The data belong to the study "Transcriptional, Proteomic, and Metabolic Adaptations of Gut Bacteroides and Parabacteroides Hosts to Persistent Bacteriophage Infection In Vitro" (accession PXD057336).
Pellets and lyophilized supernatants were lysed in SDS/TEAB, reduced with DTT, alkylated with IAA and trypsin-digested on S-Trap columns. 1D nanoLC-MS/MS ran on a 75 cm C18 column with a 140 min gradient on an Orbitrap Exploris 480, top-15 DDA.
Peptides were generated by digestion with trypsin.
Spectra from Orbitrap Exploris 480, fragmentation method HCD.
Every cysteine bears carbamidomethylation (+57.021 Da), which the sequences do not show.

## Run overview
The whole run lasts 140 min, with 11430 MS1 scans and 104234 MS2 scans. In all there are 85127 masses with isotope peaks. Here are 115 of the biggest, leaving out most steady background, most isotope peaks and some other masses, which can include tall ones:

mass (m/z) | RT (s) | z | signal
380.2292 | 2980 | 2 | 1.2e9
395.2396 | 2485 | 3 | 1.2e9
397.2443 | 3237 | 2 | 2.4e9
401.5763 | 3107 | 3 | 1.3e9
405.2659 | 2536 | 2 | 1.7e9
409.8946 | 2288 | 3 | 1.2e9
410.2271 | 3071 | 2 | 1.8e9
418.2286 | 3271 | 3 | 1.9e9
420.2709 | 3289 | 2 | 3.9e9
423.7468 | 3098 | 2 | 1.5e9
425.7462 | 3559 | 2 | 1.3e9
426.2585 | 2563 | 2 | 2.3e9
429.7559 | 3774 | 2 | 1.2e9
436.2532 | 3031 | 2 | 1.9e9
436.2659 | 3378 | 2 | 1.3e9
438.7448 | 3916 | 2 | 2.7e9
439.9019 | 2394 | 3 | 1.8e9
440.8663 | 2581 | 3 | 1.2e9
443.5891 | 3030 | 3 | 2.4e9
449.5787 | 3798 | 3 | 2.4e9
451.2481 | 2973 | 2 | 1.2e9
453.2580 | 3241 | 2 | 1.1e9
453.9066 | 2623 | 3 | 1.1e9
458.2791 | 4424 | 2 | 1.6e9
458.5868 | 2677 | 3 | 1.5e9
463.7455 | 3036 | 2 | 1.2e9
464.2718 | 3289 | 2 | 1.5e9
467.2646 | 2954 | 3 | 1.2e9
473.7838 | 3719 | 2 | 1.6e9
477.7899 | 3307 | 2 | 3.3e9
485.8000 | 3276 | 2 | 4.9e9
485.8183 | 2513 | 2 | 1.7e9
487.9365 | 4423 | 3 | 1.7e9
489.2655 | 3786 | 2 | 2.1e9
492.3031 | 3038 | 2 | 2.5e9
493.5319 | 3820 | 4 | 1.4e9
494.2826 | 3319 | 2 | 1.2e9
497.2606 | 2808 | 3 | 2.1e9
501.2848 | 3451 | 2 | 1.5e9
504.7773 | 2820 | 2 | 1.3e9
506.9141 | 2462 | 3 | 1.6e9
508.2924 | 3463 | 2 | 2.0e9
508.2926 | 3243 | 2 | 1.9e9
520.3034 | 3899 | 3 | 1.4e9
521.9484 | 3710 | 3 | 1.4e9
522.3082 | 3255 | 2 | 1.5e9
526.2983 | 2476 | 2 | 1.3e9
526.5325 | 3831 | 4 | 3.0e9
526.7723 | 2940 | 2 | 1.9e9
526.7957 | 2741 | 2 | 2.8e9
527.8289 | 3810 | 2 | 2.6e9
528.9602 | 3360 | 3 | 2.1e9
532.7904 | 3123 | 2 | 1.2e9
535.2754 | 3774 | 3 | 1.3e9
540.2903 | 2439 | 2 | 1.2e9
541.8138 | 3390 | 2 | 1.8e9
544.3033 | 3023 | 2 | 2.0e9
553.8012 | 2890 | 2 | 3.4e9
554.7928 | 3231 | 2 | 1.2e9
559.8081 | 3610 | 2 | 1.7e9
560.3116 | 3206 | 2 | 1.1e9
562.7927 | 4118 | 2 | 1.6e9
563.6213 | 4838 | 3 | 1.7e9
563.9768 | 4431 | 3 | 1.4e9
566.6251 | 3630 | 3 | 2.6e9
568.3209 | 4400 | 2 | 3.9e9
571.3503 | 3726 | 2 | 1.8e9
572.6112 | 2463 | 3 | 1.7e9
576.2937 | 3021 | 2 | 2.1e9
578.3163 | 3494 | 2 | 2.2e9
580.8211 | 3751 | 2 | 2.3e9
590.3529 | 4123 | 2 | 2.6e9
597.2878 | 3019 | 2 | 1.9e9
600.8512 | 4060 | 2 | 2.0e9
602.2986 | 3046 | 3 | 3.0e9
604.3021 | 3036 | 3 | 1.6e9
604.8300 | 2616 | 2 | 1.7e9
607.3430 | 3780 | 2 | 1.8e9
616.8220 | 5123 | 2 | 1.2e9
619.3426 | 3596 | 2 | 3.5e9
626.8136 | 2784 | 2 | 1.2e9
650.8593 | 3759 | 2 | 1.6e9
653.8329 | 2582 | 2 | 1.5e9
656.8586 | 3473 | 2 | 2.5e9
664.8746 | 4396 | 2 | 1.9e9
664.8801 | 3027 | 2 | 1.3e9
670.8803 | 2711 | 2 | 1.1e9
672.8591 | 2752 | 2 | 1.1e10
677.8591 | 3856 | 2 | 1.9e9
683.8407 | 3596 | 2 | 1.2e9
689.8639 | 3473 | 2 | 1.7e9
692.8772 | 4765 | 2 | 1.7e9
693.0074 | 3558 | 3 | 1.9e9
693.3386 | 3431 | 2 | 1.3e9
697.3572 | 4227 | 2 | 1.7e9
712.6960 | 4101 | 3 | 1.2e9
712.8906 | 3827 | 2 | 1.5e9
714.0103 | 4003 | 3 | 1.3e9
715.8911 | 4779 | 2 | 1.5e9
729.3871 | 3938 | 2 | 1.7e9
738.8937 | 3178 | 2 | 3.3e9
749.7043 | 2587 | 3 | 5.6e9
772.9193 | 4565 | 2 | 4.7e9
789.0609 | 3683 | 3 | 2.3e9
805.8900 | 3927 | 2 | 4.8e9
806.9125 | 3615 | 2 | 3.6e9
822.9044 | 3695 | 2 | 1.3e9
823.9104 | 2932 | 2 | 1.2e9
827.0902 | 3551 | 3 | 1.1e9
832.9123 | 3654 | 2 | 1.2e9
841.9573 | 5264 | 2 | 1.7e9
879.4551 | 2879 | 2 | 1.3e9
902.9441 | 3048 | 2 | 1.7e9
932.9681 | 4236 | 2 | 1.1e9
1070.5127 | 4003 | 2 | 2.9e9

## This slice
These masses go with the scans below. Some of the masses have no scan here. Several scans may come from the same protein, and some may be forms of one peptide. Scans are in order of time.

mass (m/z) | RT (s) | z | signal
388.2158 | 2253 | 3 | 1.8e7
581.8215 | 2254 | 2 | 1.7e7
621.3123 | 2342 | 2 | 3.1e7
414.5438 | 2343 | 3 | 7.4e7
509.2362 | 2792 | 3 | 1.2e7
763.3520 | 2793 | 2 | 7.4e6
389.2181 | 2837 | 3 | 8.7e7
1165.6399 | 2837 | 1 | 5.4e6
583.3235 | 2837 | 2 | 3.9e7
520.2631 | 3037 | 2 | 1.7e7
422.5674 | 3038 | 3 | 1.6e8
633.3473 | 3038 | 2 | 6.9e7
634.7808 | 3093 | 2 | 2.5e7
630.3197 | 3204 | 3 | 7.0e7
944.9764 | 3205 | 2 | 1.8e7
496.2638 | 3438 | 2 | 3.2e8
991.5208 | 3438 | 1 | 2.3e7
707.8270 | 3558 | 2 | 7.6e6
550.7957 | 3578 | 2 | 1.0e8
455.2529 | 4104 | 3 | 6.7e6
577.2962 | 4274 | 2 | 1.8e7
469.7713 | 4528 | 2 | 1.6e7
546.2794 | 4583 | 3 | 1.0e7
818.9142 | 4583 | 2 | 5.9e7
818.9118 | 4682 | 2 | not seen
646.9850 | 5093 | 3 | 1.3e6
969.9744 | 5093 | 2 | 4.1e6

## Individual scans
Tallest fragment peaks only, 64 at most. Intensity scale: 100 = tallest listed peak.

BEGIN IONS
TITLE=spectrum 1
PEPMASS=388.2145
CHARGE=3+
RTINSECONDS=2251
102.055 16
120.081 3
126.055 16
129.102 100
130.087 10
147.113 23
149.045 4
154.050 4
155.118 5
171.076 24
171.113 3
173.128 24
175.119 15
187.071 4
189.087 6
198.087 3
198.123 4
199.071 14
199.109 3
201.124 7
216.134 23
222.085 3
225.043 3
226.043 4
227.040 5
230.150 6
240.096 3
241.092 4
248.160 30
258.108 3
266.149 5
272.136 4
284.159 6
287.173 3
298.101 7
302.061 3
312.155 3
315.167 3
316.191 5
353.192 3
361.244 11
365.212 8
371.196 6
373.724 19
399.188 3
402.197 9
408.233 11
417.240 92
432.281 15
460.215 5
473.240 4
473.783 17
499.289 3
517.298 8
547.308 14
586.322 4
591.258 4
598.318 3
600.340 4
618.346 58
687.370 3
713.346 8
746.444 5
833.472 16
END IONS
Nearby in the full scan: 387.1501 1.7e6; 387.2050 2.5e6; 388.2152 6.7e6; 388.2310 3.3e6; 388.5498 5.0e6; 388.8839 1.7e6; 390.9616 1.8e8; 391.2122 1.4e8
Possible identities:
  ESISKADALTK, 0.99
Ions assigned: 102.06 (a1), 129.10 (y1-H2O), 130.09 (y1-NH3), 147.11 (y1), 173.13 (int SI-CO), 187.07 (int AD), 189.09 (a2), 198.12 (int SK-H2O), 199.07 (b2-H2O), 201.12 (int SI), 216.13 (int SK), 230.15 (y2-H2O), 248.16 (y2), 258.11 (int ADA), 287.17 (int SKA), 312.16 (b3-H2O), 315.17 (int KAD), 316.19 (y9^3+), 361.24 (y3), 365.21 (y7-NH3^2+), 373.72 (y7^2+), 399.19 (b4-H2O), 402.20 (int SKAD), 408.23 (y8-H2O^2+), 417.24 (y8^2+), 432.28 (y4), 473.78 (y9^2+), 517.30 (y10^2+), 547.31 (y5), 598.32 (b6-H2O), 600.34 (y6-H2O), 618.35 (y6), 713.35 (b7-H2O), 746.44 (y7), 833.47 (y8)

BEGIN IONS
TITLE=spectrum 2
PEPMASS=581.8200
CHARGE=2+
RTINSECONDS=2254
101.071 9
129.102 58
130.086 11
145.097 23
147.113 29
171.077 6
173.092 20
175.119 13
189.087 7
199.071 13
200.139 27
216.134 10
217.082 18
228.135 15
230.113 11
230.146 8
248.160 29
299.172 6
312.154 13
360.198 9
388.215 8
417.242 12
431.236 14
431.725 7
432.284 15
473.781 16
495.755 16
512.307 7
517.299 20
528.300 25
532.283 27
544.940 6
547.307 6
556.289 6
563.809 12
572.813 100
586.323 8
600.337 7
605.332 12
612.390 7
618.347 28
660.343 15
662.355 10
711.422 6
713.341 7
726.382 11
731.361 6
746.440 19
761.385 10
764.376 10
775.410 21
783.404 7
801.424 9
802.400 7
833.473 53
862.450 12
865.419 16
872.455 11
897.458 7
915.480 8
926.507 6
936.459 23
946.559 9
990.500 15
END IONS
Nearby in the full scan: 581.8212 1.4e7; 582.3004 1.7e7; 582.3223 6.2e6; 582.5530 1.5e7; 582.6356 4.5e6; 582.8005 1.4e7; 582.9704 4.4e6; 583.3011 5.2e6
The same neutral mass as scan 1, at another charge and at about the same time. The peaks in common include that scan's y4, y5, y6, y7, y8, y8^2+, y9^2+ and y10^2+.
Possible identities:
  ESISKADALTK, 0.99
Ions assigned: 129.10 (y1-H2O), 130.09 (y1-NH3), 147.11 (y1), 189.09 (a2), 199.07 (b2-H2O), 200.14 (int KA), 216.13 (int SK), 217.08 (b2), 230.15 (y2-H2O), 248.16 (y2), 312.15 (b3-H2O), 417.24 (y8^2+), 432.28 (y4), 473.78 (y9^2+), 517.30 (y10^2+), 547.31 (y5), 572.81 (prec-H2O^2+), 600.34 (y6-H2O), 618.35 (y6), 713.34 (b7-H2O), 731.36 (b7), 746.44 (y7), 802.40 (b8), 833.47 (y8), 897.46 (b9-H2O), 915.48 (b9), 946.56 (y9)
Likely interfering peptide: NLATSQM[Oxidation]VQR/2 at m/z 582.30, with 175.12 (y1), 228.14 (b2), 299.17 (b3), 764.38 (y6), 865.42 (y7), 936.46 (y8)

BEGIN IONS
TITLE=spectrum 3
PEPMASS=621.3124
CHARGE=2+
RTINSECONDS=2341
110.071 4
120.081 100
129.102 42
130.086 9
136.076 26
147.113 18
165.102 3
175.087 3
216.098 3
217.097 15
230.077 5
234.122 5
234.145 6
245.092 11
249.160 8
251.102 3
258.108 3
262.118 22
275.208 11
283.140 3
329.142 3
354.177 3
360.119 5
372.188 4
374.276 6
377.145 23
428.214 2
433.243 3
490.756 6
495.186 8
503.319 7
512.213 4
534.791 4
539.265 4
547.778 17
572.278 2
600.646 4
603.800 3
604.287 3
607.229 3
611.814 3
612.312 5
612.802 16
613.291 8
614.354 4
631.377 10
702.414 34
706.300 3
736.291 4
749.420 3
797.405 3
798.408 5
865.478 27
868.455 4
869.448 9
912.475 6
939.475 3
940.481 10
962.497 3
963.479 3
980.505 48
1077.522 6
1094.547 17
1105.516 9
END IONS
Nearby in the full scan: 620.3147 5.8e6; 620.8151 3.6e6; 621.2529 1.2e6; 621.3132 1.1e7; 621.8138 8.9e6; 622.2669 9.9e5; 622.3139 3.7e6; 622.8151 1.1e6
Possible identities:
  FNDYAQEVKK, 0.99
Ions assigned: 120.08 (F immonium), 129.10 (y1-H2O), 130.09 (y1-NH3), 136.08 (Y immonium), 147.11 (y1), 230.08 (int ND), 234.12 (a2), 245.09 (b2-NH3), 258.11 (int QE), 262.12 (b2), 275.21 (y2), 360.12 (b3-NH3), 374.28 (y3), 377.15 (b3), 428.21 (int AQEV), 433.24 (y7^2+), 490.76 (y8^2+), 503.32 (y4), 539.27 (y9-NH3^2+), 547.78 (y9^2+), 612.31 (prec-H2O^2+), 612.80 (prec-NH3^2+), 614.35 (y5-NH3), 631.38 (y5), 702.41 (y6), 865.48 (y7), 962.50 (y8-H2O), 963.48 (y8-NH3), 980.51 (y8), 1077.52 (y9-NH3), 1094.55 (y9)

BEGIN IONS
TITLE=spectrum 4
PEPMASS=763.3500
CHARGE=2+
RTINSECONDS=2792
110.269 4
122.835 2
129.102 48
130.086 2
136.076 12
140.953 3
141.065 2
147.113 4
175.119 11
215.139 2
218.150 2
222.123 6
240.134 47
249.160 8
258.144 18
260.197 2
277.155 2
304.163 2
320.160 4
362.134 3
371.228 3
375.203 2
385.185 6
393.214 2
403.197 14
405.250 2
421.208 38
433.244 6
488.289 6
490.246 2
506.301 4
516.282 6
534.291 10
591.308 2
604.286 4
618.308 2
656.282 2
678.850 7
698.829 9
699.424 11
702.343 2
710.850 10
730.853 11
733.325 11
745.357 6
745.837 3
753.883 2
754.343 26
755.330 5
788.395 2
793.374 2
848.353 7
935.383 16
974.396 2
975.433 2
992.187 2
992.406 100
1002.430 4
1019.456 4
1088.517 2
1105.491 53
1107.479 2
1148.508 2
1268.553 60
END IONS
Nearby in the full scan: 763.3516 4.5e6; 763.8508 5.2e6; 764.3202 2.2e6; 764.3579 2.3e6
Possible identities:
  EKYIGSDENWER, 0.99
Ions assigned: 136.08 (Y immonium), 175.12 (y1), 240.13 (b2-H2O), 249.16 (int YI-CO), 258.14 (b2), 277.16 (int YI), 304.16 (y2), 393.21 (a3), 403.20 (b3-H2O), 405.25 (int KYI), 421.21 (b3), 506.30 (a4), 516.28 (b4-H2O), 534.29 (b4), 591.31 (b5), 604.29 (y4), 698.83 (y11^2+), 733.33 (y5), 754.34 (prec-H2O^2+), 793.37 (b7), 848.35 (y6), 935.38 (y7), 974.40 (y8-H2O), 992.41 (y8), 1105.49 (y9), 1268.55 (y10)

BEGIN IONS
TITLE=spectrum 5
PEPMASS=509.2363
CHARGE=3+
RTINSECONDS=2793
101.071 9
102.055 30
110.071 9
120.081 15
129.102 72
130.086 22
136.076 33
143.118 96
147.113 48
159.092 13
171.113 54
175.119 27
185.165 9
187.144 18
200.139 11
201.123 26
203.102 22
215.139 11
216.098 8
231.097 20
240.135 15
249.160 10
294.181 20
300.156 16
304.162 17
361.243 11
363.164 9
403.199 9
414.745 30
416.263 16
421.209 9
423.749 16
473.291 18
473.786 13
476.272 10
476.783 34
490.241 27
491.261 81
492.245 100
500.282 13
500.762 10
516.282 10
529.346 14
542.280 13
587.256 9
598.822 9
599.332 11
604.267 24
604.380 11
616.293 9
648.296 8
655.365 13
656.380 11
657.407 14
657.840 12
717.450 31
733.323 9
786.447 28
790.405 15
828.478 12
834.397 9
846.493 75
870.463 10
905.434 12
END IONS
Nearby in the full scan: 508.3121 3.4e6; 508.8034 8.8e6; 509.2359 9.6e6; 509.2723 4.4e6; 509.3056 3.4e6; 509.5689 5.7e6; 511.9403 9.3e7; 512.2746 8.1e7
Same neutral mass as scan 4, in a different charge state and at about the same time. The peaks in common include scan 4's b3, y1, y2 and y5.
Possible identities:
  EKYIGSDENWER, 0.90
Ions assigned: 102.06 (a1), 136.08 (Y immonium), 159.09 (W immonium), 175.12 (y1), 240.14 (b2-H2O), 304.16 (y2), 403.20 (b3-H2O), 421.21 (b3), 490.24 (y3), 516.28 (b4-H2O), 587.26 (y4-NH3), 733.32 (y5)
Likely interfering peptide: AVELKDLTK/2 at m/z 508.80, with 147.11 (y1), 171.11 (b2), 300.16 (b3), 361.24 (y3), 476.27 (y4), 717.45 (y6), 846.49 (y7)

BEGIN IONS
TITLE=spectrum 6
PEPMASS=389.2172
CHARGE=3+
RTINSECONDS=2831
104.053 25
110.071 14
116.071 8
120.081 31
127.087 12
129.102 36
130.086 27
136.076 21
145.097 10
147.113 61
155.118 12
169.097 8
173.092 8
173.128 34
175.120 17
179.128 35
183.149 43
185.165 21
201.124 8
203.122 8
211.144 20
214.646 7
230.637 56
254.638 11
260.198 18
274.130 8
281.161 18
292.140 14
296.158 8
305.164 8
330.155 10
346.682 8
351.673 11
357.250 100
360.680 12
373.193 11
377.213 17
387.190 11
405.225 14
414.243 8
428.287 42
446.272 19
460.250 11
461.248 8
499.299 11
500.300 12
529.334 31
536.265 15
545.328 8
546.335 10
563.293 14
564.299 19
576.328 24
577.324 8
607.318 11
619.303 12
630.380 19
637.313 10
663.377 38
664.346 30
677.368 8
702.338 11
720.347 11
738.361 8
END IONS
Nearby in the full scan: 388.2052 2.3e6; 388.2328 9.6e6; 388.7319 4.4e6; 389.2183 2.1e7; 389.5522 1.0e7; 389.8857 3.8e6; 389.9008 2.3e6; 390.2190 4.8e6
Possible identities:
  GPHLMTTAPIK, 0.99
Ions assigned: 104.05 (M immonium), 110.07 (H immonium), 127.09 (a2), 129.10 (y1-H2O), 130.09 (y1-NH3), 145.10 (int TA-CO), 147.11 (y1), 169.10 (int AP), 173.09 (int TA), 179.13 (y3^2+), 183.15 (int PI-CO), 211.14 (int PI), 214.65 (y4^2+), 260.20 (y2), 274.13 (b3-H2O), 292.14 (b3), 357.25 (y3), 360.68 (b7-H2O^2+), 405.23 (b4), 428.29 (y4), 529.33 (y5), 536.27 (b5), 619.30 (b6-H2O), 630.38 (y6), 637.31 (b6), 720.35 (b7-H2O), 738.36 (b7)

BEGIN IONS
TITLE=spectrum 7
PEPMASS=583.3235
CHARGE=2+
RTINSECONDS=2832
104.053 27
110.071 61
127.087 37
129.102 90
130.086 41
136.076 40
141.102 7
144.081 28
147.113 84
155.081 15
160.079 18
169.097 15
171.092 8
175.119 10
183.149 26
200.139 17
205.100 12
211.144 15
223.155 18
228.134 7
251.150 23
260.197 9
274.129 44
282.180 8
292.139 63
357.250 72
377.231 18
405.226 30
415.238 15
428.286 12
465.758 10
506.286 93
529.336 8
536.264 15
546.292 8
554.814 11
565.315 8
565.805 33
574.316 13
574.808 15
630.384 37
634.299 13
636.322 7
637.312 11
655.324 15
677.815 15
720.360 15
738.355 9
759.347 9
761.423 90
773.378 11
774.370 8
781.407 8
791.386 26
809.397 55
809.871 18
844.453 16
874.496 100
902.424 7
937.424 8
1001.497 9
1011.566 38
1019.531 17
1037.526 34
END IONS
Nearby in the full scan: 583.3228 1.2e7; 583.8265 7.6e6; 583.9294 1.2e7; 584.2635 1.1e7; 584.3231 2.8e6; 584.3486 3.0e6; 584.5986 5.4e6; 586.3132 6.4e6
The same neutral mass as scan 6, in a different charge state and at about the same time. Shared peaks include that scan's b6, b7, y1, y2, y3, y4, y5 and y6.
Possible identities:
  GPHLMTTAPIK, 0.99
Ions assigned: 104.05 (M immonium), 110.07 (H immonium), 127.09 (a2), 129.10 (y1-H2O), 130.09 (y1-NH3), 141.10 (int AP-CO), 147.11 (y1), 155.08 (b2), 169.10 (int AP), 183.15 (int PI-CO), 211.14 (int PI), 223.16 (int HL-CO), 251.15 (int HL), 260.20 (y2), 274.13 (b3-H2O), 282.18 (int API), 292.14 (b3), 357.25 (y3), 377.23 (a4), 405.23 (b4), 428.29 (y4), 506.29 (y9^2+), 529.34 (y5), 536.26 (b5), 554.81 (y10^2+), 574.32 (prec-H2O^2+), 574.81 (prec-NH3^2+), 630.38 (y6), 637.31 (b6), 738.36 (b7), 761.42 (y7), 781.41 (a8), 791.39 (b8-H2O), 809.40 (b8), 1011.57 (y9), 1019.53 (b10)
Likely interfering peptide: MTYSHEVEHMCVVK/3 at m/z 583.93, with 636.32 (y5), 773.38 (y6), 902.42 (y7), 1001.50 (y8)

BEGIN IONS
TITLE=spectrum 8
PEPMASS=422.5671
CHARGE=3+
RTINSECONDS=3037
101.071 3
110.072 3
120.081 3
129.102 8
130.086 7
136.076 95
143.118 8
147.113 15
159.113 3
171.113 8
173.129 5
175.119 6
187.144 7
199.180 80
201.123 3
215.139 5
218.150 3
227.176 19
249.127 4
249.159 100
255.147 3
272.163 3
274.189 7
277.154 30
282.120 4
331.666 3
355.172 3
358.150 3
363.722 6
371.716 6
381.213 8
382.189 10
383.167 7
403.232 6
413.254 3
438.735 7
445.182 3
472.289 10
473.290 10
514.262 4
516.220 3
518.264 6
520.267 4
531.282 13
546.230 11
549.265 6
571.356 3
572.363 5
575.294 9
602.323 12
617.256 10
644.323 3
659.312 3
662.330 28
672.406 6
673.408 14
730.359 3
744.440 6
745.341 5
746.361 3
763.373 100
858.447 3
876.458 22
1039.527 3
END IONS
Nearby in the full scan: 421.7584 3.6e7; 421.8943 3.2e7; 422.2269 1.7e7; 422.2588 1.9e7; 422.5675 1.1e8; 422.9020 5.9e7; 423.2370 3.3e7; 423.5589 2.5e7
Possible identities:
  LLYITSGHYAK, 0.99
Ions assigned: 110.07 (H immonium), 129.10 (y1-H2O), 130.09 (y1-NH3), 136.08 (Y immonium), 147.11 (y1), 187.14 (int IT-CO), 199.18 (a2), 201.12 (y2-NH3), 215.14 (int IT), 218.15 (y2), 227.18 (b2), 249.16 (int LY-CO), 277.15 (int LY), 282.12 (int SGH), 331.67 (y6^2+), 358.15 (int GHY), 381.21 (y3), 382.19 (y7^2+), 383.17 (int TSGH), 438.74 (y8^2+), 445.18 (int SGHY), 520.27 (y9^2+), 575.29 (y5), 644.32 (y6-H2O), 662.33 (y6), 763.37 (y7), 858.45 (y8-H2O), 876.46 (y8), 1039.53 (y9)
Likely interfering peptide: VATVSLPR/2 at m/z 421.76, with 171.11 (b2), 175.12 (y1), 272.16 (b3), 472.29 (y4), 571.36 (y5), 672.41 (y6)

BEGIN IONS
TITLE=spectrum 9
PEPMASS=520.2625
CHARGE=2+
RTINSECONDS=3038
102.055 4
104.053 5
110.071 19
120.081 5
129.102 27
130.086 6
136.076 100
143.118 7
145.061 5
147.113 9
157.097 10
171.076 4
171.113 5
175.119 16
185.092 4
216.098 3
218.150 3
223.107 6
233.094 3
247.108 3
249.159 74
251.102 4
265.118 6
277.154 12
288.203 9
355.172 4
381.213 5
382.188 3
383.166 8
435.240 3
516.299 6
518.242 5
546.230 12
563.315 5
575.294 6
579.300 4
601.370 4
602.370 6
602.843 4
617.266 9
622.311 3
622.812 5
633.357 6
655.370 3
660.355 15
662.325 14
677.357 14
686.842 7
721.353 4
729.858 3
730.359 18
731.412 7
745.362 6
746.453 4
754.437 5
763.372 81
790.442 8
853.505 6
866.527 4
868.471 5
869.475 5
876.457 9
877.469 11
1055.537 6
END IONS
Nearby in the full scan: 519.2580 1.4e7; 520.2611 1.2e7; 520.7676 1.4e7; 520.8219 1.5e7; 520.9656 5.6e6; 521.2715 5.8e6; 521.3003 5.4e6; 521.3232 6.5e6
Compared with scan 8, the neutral mass is about 226.17 Da lighter. The two peak together, so the shorter may have broken off the longer in the ion source. Recurring here: scan 8's y1, y2, y3, y5, y6, y7, y7^2+ and y8.
Possible identities:
  YITSGHYAK, 0.99
Ions assigned: 110.07 (H immonium), 129.10 (y1-H2O), 130.09 (y1-NH3), 136.08 (Y immonium), 145.06 (int SG), 147.11 (y1), 218.15 (y2), 249.16 (a2), 277.15 (b2), 381.21 (y3), 382.19 (y7^2+), 383.17 (int TSGH), 575.29 (y5), 662.33 (y6), 745.36 (y7-H2O), 763.37 (y7), 876.46 (y8)

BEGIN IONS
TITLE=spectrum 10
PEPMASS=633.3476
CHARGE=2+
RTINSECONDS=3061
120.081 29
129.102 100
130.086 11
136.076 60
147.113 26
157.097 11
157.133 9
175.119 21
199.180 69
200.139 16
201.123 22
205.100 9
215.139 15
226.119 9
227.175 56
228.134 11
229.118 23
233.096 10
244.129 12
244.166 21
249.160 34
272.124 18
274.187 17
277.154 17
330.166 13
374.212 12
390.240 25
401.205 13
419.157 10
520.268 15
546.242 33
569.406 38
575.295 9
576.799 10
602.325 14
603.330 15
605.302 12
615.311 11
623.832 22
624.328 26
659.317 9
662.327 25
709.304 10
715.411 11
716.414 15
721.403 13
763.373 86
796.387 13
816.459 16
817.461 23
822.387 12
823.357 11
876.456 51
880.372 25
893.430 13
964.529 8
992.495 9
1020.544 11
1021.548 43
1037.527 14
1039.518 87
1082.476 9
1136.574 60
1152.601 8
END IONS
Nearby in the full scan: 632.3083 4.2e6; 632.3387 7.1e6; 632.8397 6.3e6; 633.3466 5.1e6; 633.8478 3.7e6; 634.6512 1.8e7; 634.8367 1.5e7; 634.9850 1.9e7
The same neutral mass as scan 8, at another charge and at about the same time. Recurring here: that scan's b2, y1, y5, y6, y7, y8, y9 and y9^2+.
Possible identities:
  LLYITSGHYAK, 0.99
Ions assigned: 129.10 (y1-H2O), 130.09 (y1-NH3), 136.08 (Y immonium), 147.11 (y1), 199.18 (a2), 200.14 (y2-H2O), 201.12 (y2-NH3), 227.18 (b2), 390.24 (b3), 520.27 (y9^2+), 575.30 (y5), 576.80 (y10^2+), 662.33 (y6), 763.37 (y7), 876.46 (y8), 1039.52 (y9), 1152.60 (y10)
Likely interfering peptide: KDGFTLAQEVR/2 at m/z 632.34, with 175.12 (y1), 244.13 (b2), 274.19 (y2), 602.33 (y5), 715.41 (y6), 816.46 (y7), 1020.54 (y9)

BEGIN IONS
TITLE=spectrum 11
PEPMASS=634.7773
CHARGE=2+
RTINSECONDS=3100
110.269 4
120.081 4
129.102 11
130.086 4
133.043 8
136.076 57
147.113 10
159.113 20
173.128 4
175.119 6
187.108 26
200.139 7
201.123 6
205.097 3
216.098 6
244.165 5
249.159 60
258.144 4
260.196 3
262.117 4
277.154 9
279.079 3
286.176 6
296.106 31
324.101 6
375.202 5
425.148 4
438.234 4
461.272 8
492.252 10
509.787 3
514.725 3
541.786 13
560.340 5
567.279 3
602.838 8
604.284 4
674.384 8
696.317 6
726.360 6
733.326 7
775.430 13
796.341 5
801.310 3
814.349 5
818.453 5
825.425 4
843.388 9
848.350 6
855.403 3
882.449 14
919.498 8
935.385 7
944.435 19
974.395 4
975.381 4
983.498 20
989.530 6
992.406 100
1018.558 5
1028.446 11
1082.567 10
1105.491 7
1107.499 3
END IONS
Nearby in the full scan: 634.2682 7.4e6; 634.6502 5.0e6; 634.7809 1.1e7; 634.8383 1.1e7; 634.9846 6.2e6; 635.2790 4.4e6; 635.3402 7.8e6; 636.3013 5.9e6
Compared with scan 4, this peptide measures about 257.15 Da lighter. The peaks in common include scan 4's y1, y4, y5, y6, y7, y8 and y9. Shifted by that mass: that scan's b4 to 277.15 (b2 here).
Possible identities:
  YIGSDENWER, 0.90
Ions assigned: 136.08 (Y immonium), 175.12 (y1), 249.16 (a2), 258.14 (int IGS), 277.15 (b2), 604.28 (y4), 733.33 (y5), 848.35 (y6), 935.39 (y7), 974.40 (y8-H2O), 975.38 (y8-NH3), 992.41 (y8), 1105.49 (y9)
Likely interfering peptide: CYTFEEYQK/2 at m/z 634.27, with 147.11 (y1), 324.10 (b2), 425.15 (b3), 438.23 (y3), 567.28 (y4), 696.32 (y5), 843.39 (y6), 944.44 (y7), 1107.50 (y8)

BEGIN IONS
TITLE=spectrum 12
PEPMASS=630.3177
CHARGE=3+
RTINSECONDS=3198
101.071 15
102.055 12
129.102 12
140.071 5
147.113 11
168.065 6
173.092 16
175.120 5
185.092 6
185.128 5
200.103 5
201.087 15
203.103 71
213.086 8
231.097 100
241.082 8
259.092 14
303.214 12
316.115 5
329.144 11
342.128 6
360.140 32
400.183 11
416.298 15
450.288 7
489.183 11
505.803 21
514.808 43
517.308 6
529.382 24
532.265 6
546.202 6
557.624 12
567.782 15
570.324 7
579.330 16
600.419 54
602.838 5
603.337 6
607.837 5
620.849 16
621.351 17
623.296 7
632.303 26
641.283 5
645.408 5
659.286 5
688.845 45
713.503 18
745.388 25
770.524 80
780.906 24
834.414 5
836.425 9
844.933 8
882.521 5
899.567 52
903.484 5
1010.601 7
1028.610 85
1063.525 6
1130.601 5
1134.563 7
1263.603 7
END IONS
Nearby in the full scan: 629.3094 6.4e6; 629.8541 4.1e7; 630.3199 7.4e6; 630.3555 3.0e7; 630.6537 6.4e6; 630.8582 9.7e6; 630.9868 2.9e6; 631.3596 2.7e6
Possible identities:
  AEQAIIEACEEKGLTAR, 0.99
Ions assigned: 101.07 (Q immonium), 102.06 (E immonium), 173.09 (a2), 175.12 (y1), 201.09 (b2), 329.14 (b3), 400.18 (b4), 517.31 (y5), 532.27 (y9^2+), 567.78 (y10^2+), 623.30 (y11-H2O^2+), 632.30 (y11^2+), 645.41 (y6), 688.85 (y12^2+), 745.39 (y13^2+), 780.91 (y14^2+), 836.43 (y15-NH3^2+), 844.93 (y15^2+), 903.48 (y8), 1063.53 (y9), 1134.56 (y10), 1263.60 (y11)
Likely interfering peptide: TEEEGLALLRK/2 at m/z 629.85, with 147.11 (y1), 231.10 (b2), 303.21 (y2), 360.14 (b3), 416.30 (y3), 489.18 (b4), 529.38 (y4), 546.20 (b5), 600.42 (y5), 659.29 (b6), 713.50 (y6), 770.52 (y7), 899.57 (y8), 1028.61 (y9)

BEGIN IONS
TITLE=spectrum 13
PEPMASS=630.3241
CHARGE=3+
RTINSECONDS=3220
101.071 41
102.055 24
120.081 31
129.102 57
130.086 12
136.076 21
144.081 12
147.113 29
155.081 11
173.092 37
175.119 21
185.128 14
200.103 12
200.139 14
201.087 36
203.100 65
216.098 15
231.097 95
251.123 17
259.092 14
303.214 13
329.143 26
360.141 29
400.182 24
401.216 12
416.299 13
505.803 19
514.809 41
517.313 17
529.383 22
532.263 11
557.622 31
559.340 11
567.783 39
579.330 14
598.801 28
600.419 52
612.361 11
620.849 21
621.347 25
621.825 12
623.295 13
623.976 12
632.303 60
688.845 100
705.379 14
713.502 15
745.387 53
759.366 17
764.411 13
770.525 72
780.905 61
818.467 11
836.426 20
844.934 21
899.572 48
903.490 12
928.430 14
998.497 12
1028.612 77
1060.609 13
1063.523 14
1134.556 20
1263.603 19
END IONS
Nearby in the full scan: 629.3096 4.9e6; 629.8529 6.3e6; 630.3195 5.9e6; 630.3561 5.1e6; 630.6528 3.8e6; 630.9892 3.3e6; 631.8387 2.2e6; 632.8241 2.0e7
Same precursor as scan 12 and at about the same time. Shared peaks include that scan's y10, y10^2+, y11, y11^2+, y12^2+, y13^2+, y14^2+ and y15^2+.
Possible identities:
  AEQAIIEACEEKGLTAR, 0.90
Ions assigned: 101.07 (Q immonium), 102.06 (E immonium), 173.09 (a2), 175.12 (y1), 201.09 (b2), 329.14 (b3), 400.18 (b4), 517.31 (y5), 532.26 (y9^2+), 567.78 (y10^2+), 623.30 (y11-H2O^2+), 632.30 (y11^2+), 688.85 (y12^2+), 745.39 (y13^2+), 780.91 (y14^2+), 836.43 (y15-NH3^2+), 844.93 (y15^2+), 903.49 (y8), 1063.52 (y9), 1134.56 (y10), 1263.60 (y11)
Likely interfering peptide: TEEEGLALLRK/2 at m/z 629.85, with 147.11 (y1), 231.10 (b2), 303.21 (y2), 360.14 (b3), 416.30 (y3), 529.38 (y4), 600.42 (y5), 713.50 (y6), 770.53 (y7), 899.57 (y8), 1028.61 (y9)

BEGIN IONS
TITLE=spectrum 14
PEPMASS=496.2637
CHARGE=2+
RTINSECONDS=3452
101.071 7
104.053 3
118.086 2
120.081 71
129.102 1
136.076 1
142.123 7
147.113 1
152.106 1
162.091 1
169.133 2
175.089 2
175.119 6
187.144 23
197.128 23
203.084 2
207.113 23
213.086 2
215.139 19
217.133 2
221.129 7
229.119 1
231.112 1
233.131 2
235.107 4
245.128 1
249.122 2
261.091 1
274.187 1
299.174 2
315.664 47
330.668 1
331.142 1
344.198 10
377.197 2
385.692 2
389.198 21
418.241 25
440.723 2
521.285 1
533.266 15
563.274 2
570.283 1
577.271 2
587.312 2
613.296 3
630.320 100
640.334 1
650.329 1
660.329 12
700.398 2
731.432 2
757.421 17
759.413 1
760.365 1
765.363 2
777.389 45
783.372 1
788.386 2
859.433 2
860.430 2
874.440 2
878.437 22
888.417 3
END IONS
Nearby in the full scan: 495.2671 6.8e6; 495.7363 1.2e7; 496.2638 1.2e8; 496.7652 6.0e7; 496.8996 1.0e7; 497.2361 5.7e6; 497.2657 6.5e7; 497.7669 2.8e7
Possible identities:
  ITFPDGSVR, 0.99
Ions assigned: 120.08 (F immonium), 175.12 (y1), 187.14 (a2), 197.13 (b2-H2O), 213.09 (int PD), 215.14 (b2), 217.13 (int FP-CO), 221.13 (int TF-CO), 231.11 (int TF-H2O), 245.13 (int FP), 249.12 (int TF), 274.19 (y2), 315.66 (y6^2+), 344.20 (b3-H2O), 389.20 (y7^2+), 418.24 (y4), 533.27 (y5), 613.30 (b6-H2O), 630.32 (y6), 760.37 (y7-NH3), 777.39 (y7), 860.43 (y8-H2O), 878.44 (y8)
Likely interfering peptide: MAQPWAMR/2 at m/z 495.74, with 203.08 (b2), 331.14 (b3), 377.20 (y3), 563.27 (y4), 660.33 (y5), 788.39 (y6)

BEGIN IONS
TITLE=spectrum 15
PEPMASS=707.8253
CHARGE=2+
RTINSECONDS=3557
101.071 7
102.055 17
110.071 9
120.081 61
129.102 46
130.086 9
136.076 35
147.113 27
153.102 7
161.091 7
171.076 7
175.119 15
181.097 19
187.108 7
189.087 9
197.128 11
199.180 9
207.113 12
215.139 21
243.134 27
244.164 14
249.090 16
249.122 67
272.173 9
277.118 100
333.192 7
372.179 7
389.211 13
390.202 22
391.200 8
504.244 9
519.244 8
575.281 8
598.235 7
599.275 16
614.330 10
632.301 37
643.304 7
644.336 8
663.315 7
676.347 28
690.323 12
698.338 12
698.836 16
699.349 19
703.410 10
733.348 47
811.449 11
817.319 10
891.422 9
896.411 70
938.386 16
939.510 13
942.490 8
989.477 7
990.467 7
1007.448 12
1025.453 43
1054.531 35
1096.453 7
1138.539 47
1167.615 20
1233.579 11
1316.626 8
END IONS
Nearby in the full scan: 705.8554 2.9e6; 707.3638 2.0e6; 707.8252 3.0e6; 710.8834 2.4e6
Possible identities:
  FELEYTGADNQK, 0.99
Ions assigned: 101.07 (Q immonium), 102.06 (E immonium), 120.08 (F immonium), 129.10 (y1-H2O), 130.09 (y1-NH3), 136.08 (Y immonium), 147.11 (y1), 215.14 (int EL-CO), 243.13 (int EL), 249.12 (a2), 277.12 (b2), 372.18 (int ELE), 389.21 (y3), 390.20 (b3), 504.24 (y4), 519.24 (b4), 575.28 (y5), 632.30 (y6), 733.35 (y7), 896.41 (y8), 1007.45 (y9-H2O), 1025.45 (y9), 1138.54 (y10)
Likely interfering peptide: M[Oxidation]TIDQFNFAGKK/2 at m/z 708.35, with 249.09 (b2), 811.45 (y7), 939.51 (y8), 1054.53 (y9), 1167.62 (y10)

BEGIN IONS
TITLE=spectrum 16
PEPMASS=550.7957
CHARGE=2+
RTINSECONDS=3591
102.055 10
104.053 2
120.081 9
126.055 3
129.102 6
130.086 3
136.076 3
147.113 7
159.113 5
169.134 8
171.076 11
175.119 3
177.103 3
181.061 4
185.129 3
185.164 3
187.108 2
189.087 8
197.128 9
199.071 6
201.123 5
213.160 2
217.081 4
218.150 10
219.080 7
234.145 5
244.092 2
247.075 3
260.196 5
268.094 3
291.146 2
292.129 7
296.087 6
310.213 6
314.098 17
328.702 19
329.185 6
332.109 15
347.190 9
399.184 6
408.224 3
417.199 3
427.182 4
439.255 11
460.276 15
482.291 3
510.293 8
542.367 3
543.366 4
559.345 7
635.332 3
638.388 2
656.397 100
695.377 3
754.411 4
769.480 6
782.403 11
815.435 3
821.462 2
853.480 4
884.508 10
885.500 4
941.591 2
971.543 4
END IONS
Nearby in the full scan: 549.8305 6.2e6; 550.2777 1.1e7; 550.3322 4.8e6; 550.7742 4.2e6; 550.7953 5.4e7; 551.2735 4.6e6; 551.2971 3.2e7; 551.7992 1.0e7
Possible identities:
  ESDLPVIEAK, 0.99
Ions assigned: 102.06 (a1), 129.10 (y1-H2O), 130.09 (y1-NH3), 147.11 (y1), 169.13 (int PV-CO), 185.16 (int VI-CO), 189.09 (a2), 197.13 (int PV), 199.07 (b2-H2O), 201.12 (y2-NH3), 213.16 (int VI), 217.08 (b2), 218.15 (y2), 310.21 (int LPV), 314.10 (b3-H2O), 328.70 (y6^2+), 329.19 (y3-H2O), 332.11 (b3), 347.19 (y3), 427.18 (b4-H2O), 439.26 (int PVIE), 460.28 (y4), 510.29 (int PVIEA), 559.35 (y5), 638.39 (y6-H2O), 656.40 (y6), 769.48 (y7), 884.51 (y8), 971.54 (y9)

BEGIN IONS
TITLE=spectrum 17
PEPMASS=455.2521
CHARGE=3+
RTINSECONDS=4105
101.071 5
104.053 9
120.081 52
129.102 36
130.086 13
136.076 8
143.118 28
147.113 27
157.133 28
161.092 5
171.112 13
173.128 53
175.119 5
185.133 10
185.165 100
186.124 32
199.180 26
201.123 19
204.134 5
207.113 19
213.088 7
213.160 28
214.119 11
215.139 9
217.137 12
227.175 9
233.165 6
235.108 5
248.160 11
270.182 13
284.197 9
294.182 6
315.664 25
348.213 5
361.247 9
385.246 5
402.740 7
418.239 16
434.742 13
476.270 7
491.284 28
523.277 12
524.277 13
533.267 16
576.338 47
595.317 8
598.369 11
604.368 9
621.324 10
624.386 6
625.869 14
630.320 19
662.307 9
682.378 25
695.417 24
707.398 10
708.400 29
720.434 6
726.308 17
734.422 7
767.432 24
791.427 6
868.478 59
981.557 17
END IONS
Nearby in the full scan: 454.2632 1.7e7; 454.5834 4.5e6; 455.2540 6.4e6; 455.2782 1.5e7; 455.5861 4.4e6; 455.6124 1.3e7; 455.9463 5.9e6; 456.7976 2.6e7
Relative to scan 14, this peptide measures about 372.22 Da heavier. Recurring here: that scan's y1, y4, y5, y6 and y6^2+.
Possible identities:
  MIKITFPDGSVR, 0.90
Ions assigned: 104.05 (M immonium), 120.08 (F immonium), 175.12 (y1), 217.14 (a2), 294.18 (b5^2+), 315.66 (y6^2+), 418.24 (y4), 533.27 (y5), 595.32 (b11^2+), 630.32 (y6), 734.42 (b6)
Likely interfering peptide: LVGLITYKDITK/3 at m/z 455.28, with 147.11 (y1), 213.16 (b2), 248.16 (y2), 270.18 (b3), 361.25 (y3), 476.27 (y4), 604.37 (y5), 767.43 (y6), 868.48 (y7), 981.56 (y8)

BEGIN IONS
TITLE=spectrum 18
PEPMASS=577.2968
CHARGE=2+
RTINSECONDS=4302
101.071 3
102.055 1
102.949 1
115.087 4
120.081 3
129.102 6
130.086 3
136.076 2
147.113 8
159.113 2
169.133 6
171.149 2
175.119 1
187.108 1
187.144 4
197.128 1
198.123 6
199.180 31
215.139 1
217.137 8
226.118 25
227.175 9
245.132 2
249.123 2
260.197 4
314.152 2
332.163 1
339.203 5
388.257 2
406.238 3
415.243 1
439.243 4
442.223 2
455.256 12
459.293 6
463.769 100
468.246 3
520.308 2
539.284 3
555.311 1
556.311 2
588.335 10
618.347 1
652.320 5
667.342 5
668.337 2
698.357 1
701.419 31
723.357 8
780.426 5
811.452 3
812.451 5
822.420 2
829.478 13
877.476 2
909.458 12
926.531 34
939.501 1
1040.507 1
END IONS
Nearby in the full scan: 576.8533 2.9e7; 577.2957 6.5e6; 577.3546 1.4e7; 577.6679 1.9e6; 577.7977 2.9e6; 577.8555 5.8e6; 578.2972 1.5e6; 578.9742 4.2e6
Possible identities:
  LMSVAGAYWR, 0.90
Ions assigned: 136.08 (Y immonium), 175.12 (y1), 217.14 (a2), 245.13 (b2), 314.15 (b3-H2O), 332.16 (b3), 652.32 (y5), 723.36 (y6), 822.42 (y7), 909.46 (y8), 1040.51 (y9)
Likely interfering peptide: LLPQIEAQLK/2 at m/z 576.85, with 147.11 (y1), 227.18 (b2), 260.20 (y2), 388.26 (y3), 459.29 (y4), 588.34 (y5), 701.42 (y6), 829.48 (y7), 926.53 (y8)

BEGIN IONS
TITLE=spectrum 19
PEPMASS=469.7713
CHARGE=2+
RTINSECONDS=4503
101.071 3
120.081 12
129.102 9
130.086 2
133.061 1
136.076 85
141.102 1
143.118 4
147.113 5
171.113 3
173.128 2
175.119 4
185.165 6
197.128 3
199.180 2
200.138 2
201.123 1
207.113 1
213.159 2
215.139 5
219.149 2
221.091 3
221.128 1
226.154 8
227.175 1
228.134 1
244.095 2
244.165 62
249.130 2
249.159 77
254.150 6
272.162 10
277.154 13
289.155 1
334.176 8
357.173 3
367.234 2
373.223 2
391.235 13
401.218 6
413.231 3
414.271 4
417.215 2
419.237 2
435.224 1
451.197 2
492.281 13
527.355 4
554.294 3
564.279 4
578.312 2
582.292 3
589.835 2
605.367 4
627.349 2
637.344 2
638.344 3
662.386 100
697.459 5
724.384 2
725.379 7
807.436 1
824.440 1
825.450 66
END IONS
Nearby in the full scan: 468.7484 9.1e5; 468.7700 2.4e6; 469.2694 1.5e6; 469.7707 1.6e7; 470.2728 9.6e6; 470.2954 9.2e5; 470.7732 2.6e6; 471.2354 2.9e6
Possible identities:
  IYGITFPK, 0.50
  LYGITFPK, 0.50
Leucine and isoleucine cannot be told apart here.
Ions assigned (top candidate): 120.08 (F immonium), 129.10 (y1-H2O), 130.09 (y1-NH3), 136.08 (Y immonium), 143.12 (int GI-CO), 147.11 (y1), 171.11 (int GI), 197.13 (int IT-H2O), 215.14 (int IT), 221.09 (int YG), 226.15 (y2-H2O), 244.17 (y2), 249.16 (a2), 254.15 (int GIT-H2O), 272.16 (int GIT), 277.15 (b2), 334.18 (b3), 373.22 (y3-H2O), 391.24 (y3), 413.23 (y7^2+), 435.22 (int YGIT), 492.28 (y4), 605.37 (y5), 662.39 (y6), 807.44 (y7-H2O), 825.45 (y7)

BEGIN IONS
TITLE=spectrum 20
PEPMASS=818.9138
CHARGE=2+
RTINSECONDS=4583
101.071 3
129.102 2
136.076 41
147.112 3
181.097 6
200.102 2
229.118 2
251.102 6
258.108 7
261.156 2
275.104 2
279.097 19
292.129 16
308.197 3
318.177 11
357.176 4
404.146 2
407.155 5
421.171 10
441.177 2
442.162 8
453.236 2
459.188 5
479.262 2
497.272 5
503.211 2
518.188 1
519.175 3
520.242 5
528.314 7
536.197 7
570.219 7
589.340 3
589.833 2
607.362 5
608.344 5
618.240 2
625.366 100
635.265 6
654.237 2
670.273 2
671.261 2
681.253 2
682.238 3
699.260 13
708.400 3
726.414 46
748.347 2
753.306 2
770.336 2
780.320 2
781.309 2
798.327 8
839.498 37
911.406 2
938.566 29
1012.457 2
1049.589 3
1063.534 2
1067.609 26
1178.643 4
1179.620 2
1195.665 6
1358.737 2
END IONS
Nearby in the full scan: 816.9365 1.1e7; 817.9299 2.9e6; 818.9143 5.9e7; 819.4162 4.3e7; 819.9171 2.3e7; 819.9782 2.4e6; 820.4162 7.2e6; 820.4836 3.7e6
Possible identities:
  YDYQEVITPPIGNK, 0.99
Ions assigned: 101.07 (Q immonium), 129.10 (y1-H2O), 136.08 (Y immonium), 147.11 (y1), 229.12 (int EV), 251.10 (a2), 258.11 (int QE), 261.16 (y2), 279.10 (b2), 292.13 (int YQ), 308.20 (int PPI), 318.18 (y3), 357.18 (int QEV), 407.16 (int DYQ), 421.17 (int YQE), 442.16 (b3), 479.26 (int PPIGN), 520.24 (int YQEV), 528.31 (y5), 536.20 (int DYQE), 570.22 (b4), 608.34 (y6-NH3), 625.37 (y6), 681.25 (b5-H2O), 682.24 (b5-NH3), 699.26 (b5), 708.40 (y7-H2O), 726.41 (y7), 770.34 (a6), 780.32 (b6-H2O), 781.31 (b6-NH3), 798.33 (b6), 839.50 (y8), 911.41 (b7), 938.57 (y9), 1012.46 (b8), 1049.59 (y10-H2O), 1067.61 (y10), 1178.64 (y11-NH3), 1195.67 (y11), 1358.74 (y12)

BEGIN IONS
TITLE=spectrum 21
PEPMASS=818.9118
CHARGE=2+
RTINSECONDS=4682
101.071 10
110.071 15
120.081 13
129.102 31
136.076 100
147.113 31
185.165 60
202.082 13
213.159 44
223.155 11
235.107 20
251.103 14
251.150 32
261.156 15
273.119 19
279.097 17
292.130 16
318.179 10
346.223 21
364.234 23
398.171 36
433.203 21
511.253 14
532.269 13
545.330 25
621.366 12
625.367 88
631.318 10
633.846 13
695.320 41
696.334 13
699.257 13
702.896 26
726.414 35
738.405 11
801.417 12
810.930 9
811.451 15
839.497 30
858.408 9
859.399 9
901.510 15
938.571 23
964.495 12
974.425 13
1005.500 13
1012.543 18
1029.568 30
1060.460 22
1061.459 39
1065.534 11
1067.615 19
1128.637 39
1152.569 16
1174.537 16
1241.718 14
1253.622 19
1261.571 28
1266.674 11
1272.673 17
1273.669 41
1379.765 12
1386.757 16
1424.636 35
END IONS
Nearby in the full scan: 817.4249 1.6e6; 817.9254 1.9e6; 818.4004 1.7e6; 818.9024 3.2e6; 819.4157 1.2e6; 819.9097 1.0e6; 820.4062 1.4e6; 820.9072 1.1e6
The same precursor as scan 20, but 2 min later. The peaks in common include scan 20's y1, y2, y3, y6, y7, y8, y9 and y10.
Possible identities:
  YDYQEVITPPIGNK, 0.99
Ions assigned: 101.07 (Q immonium), 129.10 (y1-H2O), 136.08 (Y immonium), 147.11 (y1), 251.10 (a2), 261.16 (y2), 279.10 (b2), 318.18 (y3), 625.37 (y6), 699.26 (b5), 726.41 (y7), 839.50 (y8), 938.57 (y9), 1067.62 (y10)

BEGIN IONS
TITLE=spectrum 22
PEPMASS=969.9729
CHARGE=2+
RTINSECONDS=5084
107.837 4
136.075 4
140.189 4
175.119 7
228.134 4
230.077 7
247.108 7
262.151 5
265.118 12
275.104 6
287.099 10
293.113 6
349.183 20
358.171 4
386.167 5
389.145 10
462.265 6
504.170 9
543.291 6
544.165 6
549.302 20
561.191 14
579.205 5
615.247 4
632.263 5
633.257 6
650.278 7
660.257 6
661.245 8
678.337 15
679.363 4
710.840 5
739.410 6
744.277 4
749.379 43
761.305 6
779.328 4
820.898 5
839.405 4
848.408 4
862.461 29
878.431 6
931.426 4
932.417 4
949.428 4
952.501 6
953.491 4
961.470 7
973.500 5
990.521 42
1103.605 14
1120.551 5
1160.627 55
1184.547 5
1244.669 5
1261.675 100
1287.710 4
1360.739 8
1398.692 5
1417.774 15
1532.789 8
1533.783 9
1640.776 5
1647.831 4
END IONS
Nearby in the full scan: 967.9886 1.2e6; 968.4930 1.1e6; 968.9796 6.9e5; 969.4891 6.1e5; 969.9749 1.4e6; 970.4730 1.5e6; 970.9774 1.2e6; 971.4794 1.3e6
Possible identities:
  EYNDGVTGLQIAESISSR, 0.99
Ions assigned: 136.08 (Y immonium), 175.12 (y1), 230.08 (int ND), 262.15 (y2), 265.12 (a2), 275.10 (b2-H2O), 287.10 (int NDG), 293.11 (b2), 349.18 (y3), 386.17 (int NDGV), 389.15 (b3-H2O), 462.27 (y4), 504.17 (b4-H2O), 549.30 (y5), 561.19 (b5-H2O), 579.21 (b5), 660.26 (b6-H2O), 661.25 (b6-NH3), 678.34 (y6), 749.38 (y7), 761.31 (b7-H2O), 779.33 (b7), 862.46 (y8), 949.43 (b9), 973.50 (y9-NH3), 990.52 (y9), 1103.61 (y10), 1160.63 (y11), 1261.68 (y12), 1360.74 (y13), 1417.77 (y14), 1532.79 (y15), 1533.78 (y15 isotope)

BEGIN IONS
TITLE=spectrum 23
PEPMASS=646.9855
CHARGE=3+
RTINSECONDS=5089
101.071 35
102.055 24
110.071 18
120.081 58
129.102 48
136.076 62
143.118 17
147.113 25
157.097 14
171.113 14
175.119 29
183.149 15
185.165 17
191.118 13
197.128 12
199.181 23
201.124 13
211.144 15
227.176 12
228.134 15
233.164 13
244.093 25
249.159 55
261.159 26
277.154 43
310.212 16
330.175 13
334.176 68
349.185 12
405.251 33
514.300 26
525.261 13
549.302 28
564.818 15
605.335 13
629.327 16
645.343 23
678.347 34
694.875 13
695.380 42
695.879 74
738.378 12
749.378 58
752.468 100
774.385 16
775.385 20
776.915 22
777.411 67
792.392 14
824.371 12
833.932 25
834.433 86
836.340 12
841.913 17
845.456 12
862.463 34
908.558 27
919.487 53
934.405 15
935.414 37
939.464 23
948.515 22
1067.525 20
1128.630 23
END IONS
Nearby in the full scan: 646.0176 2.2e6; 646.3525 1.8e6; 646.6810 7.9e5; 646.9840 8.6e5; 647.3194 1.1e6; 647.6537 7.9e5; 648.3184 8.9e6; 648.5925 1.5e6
Same neutral mass as scan 22, in a different charge state and at about the same time. Shared peaks include that scan's y1, y3, y5, y6, y7 and y8.
Possible identities:
  EYNDGVTGLQIAESISSR, 0.90
Ions assigned: 101.07 (Q immonium), 102.06 (a1), 136.08 (Y immonium), 175.12 (y1), 349.19 (y3), 549.30 (y5), 678.35 (y6), 749.38 (y7), 836.34 (b8), 862.46 (y8)

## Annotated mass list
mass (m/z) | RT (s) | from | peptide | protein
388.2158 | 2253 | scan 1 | ESISKADALTK | thrS
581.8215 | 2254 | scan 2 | ESISKADALTK | thrS
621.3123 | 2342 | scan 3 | FNDYAQEVKK | thrS
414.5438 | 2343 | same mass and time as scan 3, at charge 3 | FNDYAQEVKK | thrS
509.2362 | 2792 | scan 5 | EKYIGSDENWER | thrS
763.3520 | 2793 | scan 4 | EKYIGSDENWER | thrS
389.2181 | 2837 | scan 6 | GPHLMTTAPIK | thrS
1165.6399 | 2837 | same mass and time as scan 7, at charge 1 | GPHLMTTAPIK | thrS
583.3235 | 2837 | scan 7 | GPHLMTTAPIK | thrS
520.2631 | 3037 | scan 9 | YITSGHYAK | thrS
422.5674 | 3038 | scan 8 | LLYITSGHYAK | thrS
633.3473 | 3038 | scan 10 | LLYITSGHYAK | thrS
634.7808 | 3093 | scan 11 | YIGSDENWER | thrS
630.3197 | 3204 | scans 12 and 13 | AEQAIIEACEEKGLTAR | thrS
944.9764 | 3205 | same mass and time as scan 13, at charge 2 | AEQAIIEACEEKGLTAR | thrS
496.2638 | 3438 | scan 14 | ITFPDGSVR | thrS
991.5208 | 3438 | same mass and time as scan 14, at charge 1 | ITFPDGSVR | thrS
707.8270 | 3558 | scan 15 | FELEYTGADNQK | thrS
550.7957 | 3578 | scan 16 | ESDLPVIEAK | thrS
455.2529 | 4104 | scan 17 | MIKITFPDGSVR | thrS
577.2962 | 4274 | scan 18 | LMSVAGAYWR | thrS
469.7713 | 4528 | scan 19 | IYGITFPK (I or L uncertain) | thrS
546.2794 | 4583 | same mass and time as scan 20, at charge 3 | YDYQEVITPPIGNK | thrS
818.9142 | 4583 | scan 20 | YDYQEVITPPIGNK | thrS
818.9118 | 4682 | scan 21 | YDYQEVITPPIGNK | thrS
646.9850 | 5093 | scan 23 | EYNDGVTGLQIAESISSR | thrS
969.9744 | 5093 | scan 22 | EYNDGVTGLQIAESISSR | thrS

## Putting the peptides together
- Scans 1, 2, 3, 4, 5, 6, 7, 8, 9, 10, 11, 12, 13, 14, 15, 16, 17, 18, 19, 20, 21, 22 and 23: 16 peptides of Threonine--tRNA ligase (thrS, A0AAQ0LP66, Bacteroides intestinalis). These scans cover residues 1-30, 115-124, 138-148, 183-193, 197-206, 217-224, 288-312, 432-460, 500-511 and 558-567 of its 646 residues.